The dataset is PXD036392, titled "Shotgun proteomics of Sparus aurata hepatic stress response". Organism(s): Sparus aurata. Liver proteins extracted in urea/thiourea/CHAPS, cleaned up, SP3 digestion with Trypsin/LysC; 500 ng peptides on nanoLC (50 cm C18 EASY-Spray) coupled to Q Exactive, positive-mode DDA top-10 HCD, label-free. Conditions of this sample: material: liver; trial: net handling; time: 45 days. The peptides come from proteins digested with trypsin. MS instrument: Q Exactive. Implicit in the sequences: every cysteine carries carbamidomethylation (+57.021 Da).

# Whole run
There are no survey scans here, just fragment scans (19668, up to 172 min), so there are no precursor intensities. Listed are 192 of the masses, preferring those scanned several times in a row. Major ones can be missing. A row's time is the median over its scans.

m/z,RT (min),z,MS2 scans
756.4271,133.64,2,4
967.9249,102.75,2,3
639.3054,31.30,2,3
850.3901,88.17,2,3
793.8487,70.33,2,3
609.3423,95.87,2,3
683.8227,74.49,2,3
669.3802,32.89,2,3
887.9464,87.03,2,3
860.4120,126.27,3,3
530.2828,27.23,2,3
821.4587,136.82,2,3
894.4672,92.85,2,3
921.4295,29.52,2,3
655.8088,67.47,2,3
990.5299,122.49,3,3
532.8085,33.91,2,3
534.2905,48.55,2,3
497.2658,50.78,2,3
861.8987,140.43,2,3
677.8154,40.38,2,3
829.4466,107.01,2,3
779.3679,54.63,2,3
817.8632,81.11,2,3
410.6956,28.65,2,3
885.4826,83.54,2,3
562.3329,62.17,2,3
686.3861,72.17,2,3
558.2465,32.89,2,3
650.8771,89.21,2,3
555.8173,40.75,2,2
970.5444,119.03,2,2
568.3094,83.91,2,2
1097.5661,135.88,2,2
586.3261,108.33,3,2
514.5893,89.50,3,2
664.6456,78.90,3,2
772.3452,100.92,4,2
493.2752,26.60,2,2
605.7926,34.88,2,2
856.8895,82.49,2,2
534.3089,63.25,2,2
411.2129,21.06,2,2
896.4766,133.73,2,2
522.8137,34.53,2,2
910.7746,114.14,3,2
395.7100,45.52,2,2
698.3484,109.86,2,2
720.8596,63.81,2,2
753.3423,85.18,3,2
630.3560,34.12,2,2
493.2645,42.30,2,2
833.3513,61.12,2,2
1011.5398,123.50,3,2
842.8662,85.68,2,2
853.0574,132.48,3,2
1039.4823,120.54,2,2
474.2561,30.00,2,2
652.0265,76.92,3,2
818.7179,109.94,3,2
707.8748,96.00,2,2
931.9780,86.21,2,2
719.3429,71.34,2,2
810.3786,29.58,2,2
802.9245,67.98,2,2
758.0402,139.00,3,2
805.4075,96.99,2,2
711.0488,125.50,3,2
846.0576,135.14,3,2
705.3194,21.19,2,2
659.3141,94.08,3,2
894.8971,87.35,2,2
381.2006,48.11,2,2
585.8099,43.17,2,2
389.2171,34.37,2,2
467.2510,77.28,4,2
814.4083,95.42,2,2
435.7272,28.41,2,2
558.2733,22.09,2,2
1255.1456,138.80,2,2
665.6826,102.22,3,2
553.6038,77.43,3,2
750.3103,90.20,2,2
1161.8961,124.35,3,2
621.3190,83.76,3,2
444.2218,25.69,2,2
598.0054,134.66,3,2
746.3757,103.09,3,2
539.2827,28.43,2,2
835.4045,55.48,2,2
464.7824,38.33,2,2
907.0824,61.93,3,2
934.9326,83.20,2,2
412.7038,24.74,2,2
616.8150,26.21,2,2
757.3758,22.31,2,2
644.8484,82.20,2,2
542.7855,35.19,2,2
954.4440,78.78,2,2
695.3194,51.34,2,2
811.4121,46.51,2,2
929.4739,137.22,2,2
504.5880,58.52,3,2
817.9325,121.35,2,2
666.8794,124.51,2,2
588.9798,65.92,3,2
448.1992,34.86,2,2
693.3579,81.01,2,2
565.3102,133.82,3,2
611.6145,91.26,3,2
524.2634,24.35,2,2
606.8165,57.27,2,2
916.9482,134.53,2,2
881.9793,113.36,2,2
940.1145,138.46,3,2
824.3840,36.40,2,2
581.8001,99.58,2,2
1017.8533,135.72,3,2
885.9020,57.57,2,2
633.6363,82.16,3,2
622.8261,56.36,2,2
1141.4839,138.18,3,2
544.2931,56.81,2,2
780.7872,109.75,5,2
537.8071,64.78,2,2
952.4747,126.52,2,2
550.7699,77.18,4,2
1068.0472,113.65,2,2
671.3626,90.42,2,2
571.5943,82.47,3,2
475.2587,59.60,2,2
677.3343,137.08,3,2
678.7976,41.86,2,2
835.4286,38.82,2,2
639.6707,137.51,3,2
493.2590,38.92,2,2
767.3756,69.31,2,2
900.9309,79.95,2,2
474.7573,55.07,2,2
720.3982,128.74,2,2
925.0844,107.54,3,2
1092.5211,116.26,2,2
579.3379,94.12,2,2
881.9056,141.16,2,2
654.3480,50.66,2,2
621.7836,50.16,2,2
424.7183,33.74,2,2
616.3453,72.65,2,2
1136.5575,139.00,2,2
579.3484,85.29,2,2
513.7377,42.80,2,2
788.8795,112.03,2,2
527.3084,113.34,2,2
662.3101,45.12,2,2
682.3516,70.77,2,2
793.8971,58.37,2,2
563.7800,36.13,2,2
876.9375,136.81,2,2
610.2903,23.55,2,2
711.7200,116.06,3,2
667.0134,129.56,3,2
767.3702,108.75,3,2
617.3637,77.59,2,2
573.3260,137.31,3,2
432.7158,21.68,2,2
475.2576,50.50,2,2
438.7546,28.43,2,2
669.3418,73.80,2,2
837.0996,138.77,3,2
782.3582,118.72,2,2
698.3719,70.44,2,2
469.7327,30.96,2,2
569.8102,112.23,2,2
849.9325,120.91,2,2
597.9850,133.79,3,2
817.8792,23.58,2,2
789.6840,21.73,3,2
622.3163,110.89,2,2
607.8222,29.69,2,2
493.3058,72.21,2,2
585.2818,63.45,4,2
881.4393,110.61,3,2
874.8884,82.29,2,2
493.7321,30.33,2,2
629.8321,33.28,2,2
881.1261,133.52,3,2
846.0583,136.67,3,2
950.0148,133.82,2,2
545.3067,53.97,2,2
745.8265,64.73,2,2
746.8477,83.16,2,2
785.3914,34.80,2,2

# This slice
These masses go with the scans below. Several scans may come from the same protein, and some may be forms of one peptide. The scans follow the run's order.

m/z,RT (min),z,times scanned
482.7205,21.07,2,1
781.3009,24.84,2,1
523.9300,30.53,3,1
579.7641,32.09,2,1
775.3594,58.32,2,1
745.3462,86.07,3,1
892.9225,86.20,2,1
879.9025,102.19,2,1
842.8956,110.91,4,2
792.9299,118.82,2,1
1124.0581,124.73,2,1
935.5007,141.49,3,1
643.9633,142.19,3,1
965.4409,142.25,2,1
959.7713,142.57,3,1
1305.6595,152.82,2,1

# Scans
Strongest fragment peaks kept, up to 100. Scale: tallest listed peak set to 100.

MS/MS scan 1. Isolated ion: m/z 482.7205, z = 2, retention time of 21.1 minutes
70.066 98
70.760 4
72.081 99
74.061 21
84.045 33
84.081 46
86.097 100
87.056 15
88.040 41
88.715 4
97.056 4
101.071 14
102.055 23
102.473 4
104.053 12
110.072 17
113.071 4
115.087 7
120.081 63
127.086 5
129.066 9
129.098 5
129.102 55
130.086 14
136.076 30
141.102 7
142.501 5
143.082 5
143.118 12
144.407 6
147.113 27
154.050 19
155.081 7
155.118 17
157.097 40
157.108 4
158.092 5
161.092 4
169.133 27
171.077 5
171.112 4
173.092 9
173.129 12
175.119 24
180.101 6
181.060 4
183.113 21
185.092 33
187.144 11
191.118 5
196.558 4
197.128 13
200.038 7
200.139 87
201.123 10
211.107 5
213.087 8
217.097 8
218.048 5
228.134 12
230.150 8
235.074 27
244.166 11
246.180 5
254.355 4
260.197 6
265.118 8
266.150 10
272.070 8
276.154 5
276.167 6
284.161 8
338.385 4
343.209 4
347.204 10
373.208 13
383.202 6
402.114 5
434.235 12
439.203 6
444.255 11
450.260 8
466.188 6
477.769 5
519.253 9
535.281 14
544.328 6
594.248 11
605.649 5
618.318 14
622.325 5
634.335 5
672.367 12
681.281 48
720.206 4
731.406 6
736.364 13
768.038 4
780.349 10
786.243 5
Fragment assignments:
70.07 imm(P)
72.08 imm(V)
84.05 imm(Q-NH3)
101.07 imm(Q)
104.05 imm(M)
157.10 a2
157.11 y1-H2O
158.09 y1-NH3
175.12 y1
185.09 b2
266.15 b3-H2O
284.16 b3
439.20 y7^2
466.19 y3
594.25 y4
681.28 y5
780.35 y6
Candidate: SPVSQCMR
P(correct): 99%

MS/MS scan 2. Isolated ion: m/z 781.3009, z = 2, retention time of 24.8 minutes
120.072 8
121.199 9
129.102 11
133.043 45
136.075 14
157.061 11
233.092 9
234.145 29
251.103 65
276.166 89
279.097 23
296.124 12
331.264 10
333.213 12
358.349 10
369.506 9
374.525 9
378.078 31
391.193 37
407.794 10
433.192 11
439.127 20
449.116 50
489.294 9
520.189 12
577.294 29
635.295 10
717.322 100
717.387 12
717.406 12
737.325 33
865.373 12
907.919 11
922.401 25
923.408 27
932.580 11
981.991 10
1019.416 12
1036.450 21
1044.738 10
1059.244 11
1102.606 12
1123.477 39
Fragment assignments:
133.04 imm(C(cam))
136.08 imm(Y)
251.10 a2
276.17 y2
279.10 b2
391.19 y3
433.19 y7^2
439.13 b3
577.29 y5
737.33 y6
922.40 y8
923.41 y8+i
1019.42 y9-NH3
1036.45 y9
1123.48 y10
Candidate: DYCSNGQCSVDTR
P(correct): 99%

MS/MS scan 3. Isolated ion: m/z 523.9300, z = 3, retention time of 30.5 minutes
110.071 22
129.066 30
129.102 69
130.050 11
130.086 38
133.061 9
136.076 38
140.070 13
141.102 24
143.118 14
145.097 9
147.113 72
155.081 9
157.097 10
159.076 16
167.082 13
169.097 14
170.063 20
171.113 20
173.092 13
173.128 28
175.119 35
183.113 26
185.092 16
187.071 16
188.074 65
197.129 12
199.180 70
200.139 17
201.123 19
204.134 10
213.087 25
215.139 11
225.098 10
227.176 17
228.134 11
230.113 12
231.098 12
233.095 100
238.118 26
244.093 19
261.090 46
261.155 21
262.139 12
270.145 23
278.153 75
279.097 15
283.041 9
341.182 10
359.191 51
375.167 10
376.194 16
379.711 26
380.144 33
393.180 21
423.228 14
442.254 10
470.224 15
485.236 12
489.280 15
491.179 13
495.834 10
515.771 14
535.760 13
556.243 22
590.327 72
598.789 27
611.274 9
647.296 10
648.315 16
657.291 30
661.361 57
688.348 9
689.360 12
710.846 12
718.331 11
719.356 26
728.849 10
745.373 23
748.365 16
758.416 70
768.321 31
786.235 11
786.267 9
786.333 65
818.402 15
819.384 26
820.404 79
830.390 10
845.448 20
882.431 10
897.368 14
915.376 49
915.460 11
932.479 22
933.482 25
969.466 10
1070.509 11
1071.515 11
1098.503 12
Fragment assignments:
110.07 imm(H)
129.10 y1-H2O
130.09 y1-NH3
143.12 a2
147.11 y1
171.11 b2
262.14 y2
341.18 y3-H2O
359.19 y3
470.22 y4-H2O
485.24 b10^2
535.76 y10^2
688.35 b7
728.85 y14^2
745.37 y7
882.43 b9
969.47 b10
1070.51 y10
1071.52 y10+i
Candidate: LGETVTSHGSIEPDK
P(correct): 90%

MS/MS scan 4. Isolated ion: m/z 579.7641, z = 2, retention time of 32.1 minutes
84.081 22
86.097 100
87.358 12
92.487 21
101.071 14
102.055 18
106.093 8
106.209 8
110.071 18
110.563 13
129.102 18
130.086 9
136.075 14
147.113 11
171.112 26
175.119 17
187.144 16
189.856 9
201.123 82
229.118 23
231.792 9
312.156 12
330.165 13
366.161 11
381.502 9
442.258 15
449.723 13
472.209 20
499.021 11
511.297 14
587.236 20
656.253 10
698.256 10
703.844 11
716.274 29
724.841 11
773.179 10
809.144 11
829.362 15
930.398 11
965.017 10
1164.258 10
Fragment assignments:
86.10 imm(L/I)
102.06 imm(E)
110.07 imm(H)
175.12 y1
201.12 a2
229.12 b2
312.16 b3-H2O
330.17 b3
472.21 y3
587.24 y4
716.27 y5
829.36 y6
930.40 y7
Candidate: DLTLEDCHR
P(correct): 99%

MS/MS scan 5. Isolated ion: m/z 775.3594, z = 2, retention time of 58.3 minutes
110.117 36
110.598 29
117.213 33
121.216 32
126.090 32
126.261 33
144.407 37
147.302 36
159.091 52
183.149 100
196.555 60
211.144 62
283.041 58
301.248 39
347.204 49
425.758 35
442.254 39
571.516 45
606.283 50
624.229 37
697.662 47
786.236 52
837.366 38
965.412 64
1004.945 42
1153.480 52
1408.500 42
Fragment assignments:
159.09 imm(W)
183.15 a2
211.14 b2
347.20 y3
606.28 y6
965.41 y9
1153.48 y11
Candidate: PLWTSETEGSDATR
P(correct): 85%

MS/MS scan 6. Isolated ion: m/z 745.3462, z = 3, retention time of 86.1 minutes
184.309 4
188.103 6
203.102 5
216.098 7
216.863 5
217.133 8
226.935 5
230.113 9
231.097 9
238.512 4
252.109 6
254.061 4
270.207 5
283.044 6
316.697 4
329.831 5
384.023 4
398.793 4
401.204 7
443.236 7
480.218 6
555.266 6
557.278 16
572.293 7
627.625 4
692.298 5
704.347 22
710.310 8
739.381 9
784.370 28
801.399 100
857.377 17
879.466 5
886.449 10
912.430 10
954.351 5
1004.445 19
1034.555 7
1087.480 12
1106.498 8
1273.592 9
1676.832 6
Fragment assignments:
188.10 internal NT-CO
203.10 internal TE-CO
216.10 internal NT
230.11 y2
231.10 internal TE
252.11 internal HN
401.20 y7^2
443.24 y4
480.22 b4
557.28 y5
572.29 internal PFNGR
692.30 b6-H2O
704.35 y6
710.31 b6
784.37 y7-NH3
801.40 y7
857.38 b7
912.43 y8-NH3
1004.45 b8
1087.48 b9-H2O
Candidate: LDHNTEFFTEAQPFNGRPN
P(correct): 99%

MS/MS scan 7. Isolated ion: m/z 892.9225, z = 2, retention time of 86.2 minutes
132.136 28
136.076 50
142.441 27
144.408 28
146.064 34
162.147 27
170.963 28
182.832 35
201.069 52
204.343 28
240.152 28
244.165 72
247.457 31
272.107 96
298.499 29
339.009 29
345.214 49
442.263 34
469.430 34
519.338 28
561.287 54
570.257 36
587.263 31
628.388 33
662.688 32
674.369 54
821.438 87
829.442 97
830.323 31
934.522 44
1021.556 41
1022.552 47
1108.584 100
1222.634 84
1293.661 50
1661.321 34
Fragment assignments:
201.07 b2-H2O
244.17 y2
272.11 b3-H2O
345.21 y3
561.29 y5
674.37 y6
821.44 y7
934.52 y8
1021.56 y9
1022.55 y9+i
1108.58 y10
1222.63 y11
1293.66 y12
Candidate: MSASDANSSIFLTDTPK
P(correct): 99%

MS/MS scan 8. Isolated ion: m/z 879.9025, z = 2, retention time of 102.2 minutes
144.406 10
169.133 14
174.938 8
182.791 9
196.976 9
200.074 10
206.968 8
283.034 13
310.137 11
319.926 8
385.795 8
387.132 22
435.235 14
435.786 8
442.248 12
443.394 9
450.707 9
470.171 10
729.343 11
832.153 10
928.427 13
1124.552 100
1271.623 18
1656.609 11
Fragment assignments:
387.13 b3
435.24 y3
470.17 b4-H2O
729.34 y5
928.43 y7
1124.55 y9
1271.62 y10
Candidate: CPETFPVAQMYPYR
P(correct): 90%

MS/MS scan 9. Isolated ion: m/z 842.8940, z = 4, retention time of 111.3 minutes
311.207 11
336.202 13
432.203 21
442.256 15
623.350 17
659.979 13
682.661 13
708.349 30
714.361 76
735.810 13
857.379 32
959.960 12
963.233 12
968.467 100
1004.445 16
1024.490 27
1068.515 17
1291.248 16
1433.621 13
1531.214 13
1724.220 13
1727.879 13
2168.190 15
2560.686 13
Against scan 6, this peptide measures about 1134.53 Da heavier. Shared peaks include that scan's b7 and b8. Moved by the same mass, divided by the ion's charge: that scan's y7^2 to 968.47 (y16^2 here).
Fragment assignments:
432.20 y3
708.35 y5
857.38 b7
959.96 y16-NH3^2
968.47 y16^2
1004.45 b8
1433.62 b12
Candidate: LDHNTEFFTEAQPFNGRPNSMQVYIPCR
P(correct): 60%

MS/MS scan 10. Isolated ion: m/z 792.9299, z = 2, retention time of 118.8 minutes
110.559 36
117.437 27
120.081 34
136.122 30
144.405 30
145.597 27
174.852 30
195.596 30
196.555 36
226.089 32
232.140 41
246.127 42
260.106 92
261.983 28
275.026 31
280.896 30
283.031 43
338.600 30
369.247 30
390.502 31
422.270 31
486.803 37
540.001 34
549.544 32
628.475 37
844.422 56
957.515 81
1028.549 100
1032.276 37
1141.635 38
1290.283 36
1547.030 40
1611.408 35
Fragment assignments:
232.14 y2
260.11 b2
369.25 internal IALA
844.42 y8
957.52 y9
1028.55 y10
1141.64 y11
Candidate: VCIALAINQAIADGR
P(correct): 90%

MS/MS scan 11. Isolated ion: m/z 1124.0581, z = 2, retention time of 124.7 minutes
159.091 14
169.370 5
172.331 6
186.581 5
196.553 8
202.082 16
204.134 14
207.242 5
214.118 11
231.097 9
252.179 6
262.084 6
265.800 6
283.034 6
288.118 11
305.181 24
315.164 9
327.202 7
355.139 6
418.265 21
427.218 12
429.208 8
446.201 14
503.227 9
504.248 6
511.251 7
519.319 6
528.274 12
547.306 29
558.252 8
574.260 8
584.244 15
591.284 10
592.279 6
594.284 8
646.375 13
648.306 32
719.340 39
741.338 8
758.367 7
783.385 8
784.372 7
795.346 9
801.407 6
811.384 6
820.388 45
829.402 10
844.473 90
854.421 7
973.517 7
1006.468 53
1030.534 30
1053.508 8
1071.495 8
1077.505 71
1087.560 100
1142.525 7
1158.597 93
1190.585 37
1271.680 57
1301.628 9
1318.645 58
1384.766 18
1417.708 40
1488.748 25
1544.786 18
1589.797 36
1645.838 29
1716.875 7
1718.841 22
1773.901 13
Fragment assignments:
159.09 imm(W)
204.13 y2
231.10 b2
262.08 internal TC
288.12 b3
305.18 y3
418.27 y4
427.22 internal EPTV
547.31 y5
584.24 b6-H2O
646.38 y6
844.47 y8
973.52 y9
1030.53 y10
1071.50 b10-H2O
1087.56 y11
1142.53 b11-H2O
1158.60 y12
1271.68 y13
1384.77 y14
1544.79 y15
1645.84 y16
1716.88 y17
1773.90 y18
Candidate: TEGWGATCLLAGGEPTVELTGK
P(correct): 90%

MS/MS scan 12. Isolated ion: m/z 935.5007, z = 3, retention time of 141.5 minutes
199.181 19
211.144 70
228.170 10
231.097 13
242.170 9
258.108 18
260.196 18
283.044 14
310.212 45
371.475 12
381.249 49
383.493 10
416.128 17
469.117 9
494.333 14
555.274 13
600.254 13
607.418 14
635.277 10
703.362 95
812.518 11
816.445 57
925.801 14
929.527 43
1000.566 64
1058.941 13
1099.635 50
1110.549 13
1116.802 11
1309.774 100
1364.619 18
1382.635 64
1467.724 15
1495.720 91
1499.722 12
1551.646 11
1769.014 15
Fragment assignments:
199.18 a2
211.14 internal IP
258.11 internal EQ
260.20 y2
310.21 internal PLV
381.25 internal GIPL
494.33 internal PLVAI
555.27 b9^2
607.42 internal PLVAIL
703.36 y6
816.45 y7
929.53 y8
1000.57 y9
1099.64 y10
1309.77 y12
1364.62 b12-H2O
1382.64 b12
1467.72 a13
1495.72 b13
Candidate: LLSQLQHCEESGIPLVAILGEQELK
P(correct): 90%

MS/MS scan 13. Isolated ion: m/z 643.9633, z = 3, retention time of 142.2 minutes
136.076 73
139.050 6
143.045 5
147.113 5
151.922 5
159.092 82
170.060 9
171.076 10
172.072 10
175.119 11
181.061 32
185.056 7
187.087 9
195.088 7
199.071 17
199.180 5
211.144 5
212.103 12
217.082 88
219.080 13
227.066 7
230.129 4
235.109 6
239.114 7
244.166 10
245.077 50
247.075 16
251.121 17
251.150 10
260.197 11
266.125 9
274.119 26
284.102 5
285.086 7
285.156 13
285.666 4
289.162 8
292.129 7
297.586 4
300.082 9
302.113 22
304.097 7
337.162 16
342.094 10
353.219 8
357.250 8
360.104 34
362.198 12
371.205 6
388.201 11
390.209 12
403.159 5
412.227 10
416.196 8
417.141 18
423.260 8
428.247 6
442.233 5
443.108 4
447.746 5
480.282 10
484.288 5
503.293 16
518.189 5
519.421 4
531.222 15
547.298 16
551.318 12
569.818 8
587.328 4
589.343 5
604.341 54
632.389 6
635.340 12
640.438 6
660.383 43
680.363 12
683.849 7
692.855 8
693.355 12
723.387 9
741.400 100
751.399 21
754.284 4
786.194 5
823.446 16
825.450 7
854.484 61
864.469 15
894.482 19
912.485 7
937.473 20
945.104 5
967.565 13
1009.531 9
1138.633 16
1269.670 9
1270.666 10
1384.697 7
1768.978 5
Fragment assignments:
159.09 imm(W)
172.07 internal GN
175.12 y1
217.08 a2
219.08 internal DM-CO
227.07 b2-H2O
239.11 internal HT
245.08 b2
247.08 internal DM
251.15 internal IH
274.12 internal DW-CO
285.16 internal GNI
289.16 y2
302.11 internal DW
304.10 internal DMG
342.09 b3-H2O
360.10 b3
362.20 y6-H2O^2
371.21 y6^2
390.21 y3
416.20 internal MGNI
417.14 internal DWD
484.29 y8^2
503.29 y4
569.82 y10^2
604.34 y5
635.34 y11^2
683.85 y12-H2O^2
692.86 y12^2
693.36 y12^2+i
723.39 y6-H2O
741.40 y6
854.48 y7
967.57 y8
1138.63 y10
1269.67 y11
1270.67 y11+i
1384.70 y12
Candidate: DEDWDMGNIIHTLTNR
P(correct): 99%
Further peaks fit a co-eluting peptide: GHAAPILYAVWAEAGYLK, charge 3, m/z 644.01; its peaks: y1 147.11, b2 195.09, y2 260.20, b3 266.13, b4 337.16, y3 423.26, y4 480.28, b6 547.30, y5 551.32, b7 660.38, y6 680.36, y7 751.40, b8 823.45, b9 894.48, y8 937.47

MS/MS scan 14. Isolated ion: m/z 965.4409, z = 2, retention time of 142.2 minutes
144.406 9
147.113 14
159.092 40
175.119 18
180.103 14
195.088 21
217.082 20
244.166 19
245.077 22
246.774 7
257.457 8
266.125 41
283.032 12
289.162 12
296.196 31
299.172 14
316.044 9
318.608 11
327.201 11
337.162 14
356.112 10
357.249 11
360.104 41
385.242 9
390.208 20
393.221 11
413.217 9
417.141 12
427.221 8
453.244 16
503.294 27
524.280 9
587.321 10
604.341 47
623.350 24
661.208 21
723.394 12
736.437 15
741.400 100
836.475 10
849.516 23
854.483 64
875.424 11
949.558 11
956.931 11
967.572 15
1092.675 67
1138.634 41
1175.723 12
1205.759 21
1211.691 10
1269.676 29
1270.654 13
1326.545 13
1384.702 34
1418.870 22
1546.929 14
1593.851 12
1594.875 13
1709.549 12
The same neutral mass as scan 13, in a different charge state and at about the same time. The peaks in common include scan 13's y4, y5, y6, y7, y8, y10, y11 and y12.
Fragment assignments:
159.09 imm(W)
175.12 y1
217.08 a2
245.08 b2
289.16 y2
360.10 b3
390.21 y3
417.14 internal DWD
453.24 internal HTLT
503.29 y4
604.34 y5
661.21 b5
723.39 y6-H2O
741.40 y6
836.48 y7-H2O
854.48 y7
949.56 y8-H2O
956.93 precursor-NH3^2
967.57 y8
1138.63 y10
1269.68 y11
1326.55 b11
1384.70 y12
Candidate: DEDWDMGNIIHTLTNR
P(correct): 99%
Further peaks fit a co-eluting peptide: VTIAQGGVLPNIQAVLLPK, charge 2, m/z 966.09; its peaks: y1 147.11, y2 244.17, y3 357.25, b4 385.24, y10 1092.68, y11 1205.76, y14 1418.87, y15 1546.93

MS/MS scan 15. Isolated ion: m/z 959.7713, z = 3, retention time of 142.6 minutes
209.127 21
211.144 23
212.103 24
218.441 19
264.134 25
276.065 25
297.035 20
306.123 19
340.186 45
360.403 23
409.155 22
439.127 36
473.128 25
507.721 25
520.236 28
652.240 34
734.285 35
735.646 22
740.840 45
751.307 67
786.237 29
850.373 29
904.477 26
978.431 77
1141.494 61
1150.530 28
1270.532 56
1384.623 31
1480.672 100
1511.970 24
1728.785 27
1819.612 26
Fragment assignments:
211.14 internal PL
276.07 b2
340.19 internal PLE
439.13 b3
520.24 y4
652.24 b5
734.29 b6-NH3
740.84 y13^2
751.31 b6
850.37 y7
978.43 y9
1141.49 y10
1270.53 y11
1480.67 y13
1728.79 y15
Candidate: CDYVNVPTTVFTPLEYGACGLSEER
P(correct): 90%

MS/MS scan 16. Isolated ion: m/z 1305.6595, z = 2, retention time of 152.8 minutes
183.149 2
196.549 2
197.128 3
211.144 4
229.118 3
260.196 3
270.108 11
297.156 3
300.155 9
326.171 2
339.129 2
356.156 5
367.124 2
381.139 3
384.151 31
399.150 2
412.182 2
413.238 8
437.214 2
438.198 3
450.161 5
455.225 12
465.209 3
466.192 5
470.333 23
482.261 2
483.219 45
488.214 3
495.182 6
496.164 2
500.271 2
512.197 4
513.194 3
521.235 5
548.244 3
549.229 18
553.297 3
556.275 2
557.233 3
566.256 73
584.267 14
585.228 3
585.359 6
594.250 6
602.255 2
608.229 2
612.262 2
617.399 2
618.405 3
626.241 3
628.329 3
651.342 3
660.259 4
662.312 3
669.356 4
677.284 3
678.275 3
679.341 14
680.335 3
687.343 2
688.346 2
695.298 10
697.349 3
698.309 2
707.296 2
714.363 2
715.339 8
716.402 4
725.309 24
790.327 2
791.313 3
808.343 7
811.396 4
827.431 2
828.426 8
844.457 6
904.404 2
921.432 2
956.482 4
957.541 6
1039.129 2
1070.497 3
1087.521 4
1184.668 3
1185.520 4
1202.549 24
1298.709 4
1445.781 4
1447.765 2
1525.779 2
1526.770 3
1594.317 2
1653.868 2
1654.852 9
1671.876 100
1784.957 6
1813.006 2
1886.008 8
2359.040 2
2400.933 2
Fragment assignments:
260.20 y2
270.11 internal PGD
326.17 internal DPL
384.15 internal PGDN
399.15 internal EPGD
470.33 y4
483.22 internal PGDNV
488.21 internal PEFN
512.20 b5
584.27 internal PGDNVT
585.36 y5
602.26 internal PEFNN
608.23 b6-H2O
626.24 b6
707.30 b7-H2O
715.34 internal PEFNNL
716.40 y6
725.31 b7
808.34 b8-H2O
827.43 y7-NH3
844.46 y7
921.43 b9-H2O
957.54 y8
1184.67 y10
1298.71 y11
1445.78 y12
1653.87 y14-H2O
1654.85 y14-NH3
1671.88 y14
1784.96 y15
1886.01 y16
Candidate: (ac)-AEPGDNVTIPEFNNLLQMDPLLK
P(correct): 99%

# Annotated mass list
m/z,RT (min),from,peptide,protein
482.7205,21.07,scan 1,SPVSQCMR,TARDBP
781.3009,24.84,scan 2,DYCSNGQCSVDTR,LRP1
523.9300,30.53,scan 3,LGETVTSHGSIEPDK,NMT1
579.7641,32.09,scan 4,DLTLEDCHR,WARS1
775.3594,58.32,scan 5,PLWTSETEGSDATR,Lectin-like (A0A671XZN5)
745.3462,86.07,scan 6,LDHNTEFFTEAQPFNGRPN,GBE1
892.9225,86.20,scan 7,MSASDANSSIFLTDTPK,WARS1
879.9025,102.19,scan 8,CPETFPVAQMYPYR,Zgc:158868 (A0A671Y4L5)
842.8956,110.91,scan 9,LDHNTEFFTEAQPFNGRPNSMQVYIPCR (uncertain),"GBE1, if the peptide is right"
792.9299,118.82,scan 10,VCIALAINQAIADGR,UROC1
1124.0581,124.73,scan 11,TEGWGATCLLAGGEPTVELTGK,GLYCTK
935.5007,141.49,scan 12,LLSQLQHCEESGIPLVAILGEQELK,HARS1
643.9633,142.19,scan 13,DEDWDMGNIIHTLTNR,GBE1
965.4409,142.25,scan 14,DEDWDMGNIIHTLTNR,GBE1
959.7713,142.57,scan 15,CDYVNVPTTVFTPLEYGACGLSEER,TXNRD3
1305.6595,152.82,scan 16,(ac)-AEPGDNVTIPEFNNLLQMDPLLK,GBE1

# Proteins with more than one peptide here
- Scans 4 and 7: 2 peptides of Tryptophan--tRNA ligase, cytoplasmic (WARS1, A0A671TUY3). These scans cover residues 211-219 and 356-372 of its 476 residues.
- Scans 6, 13, 14 and 16: 3 peptides of 1,4-alpha-glucan branching enzyme (GBE1, A0A671V463). These scans cover residues 2-24, 437-452 and 648-666 of its 689 residues. Scan 9 may belong here too.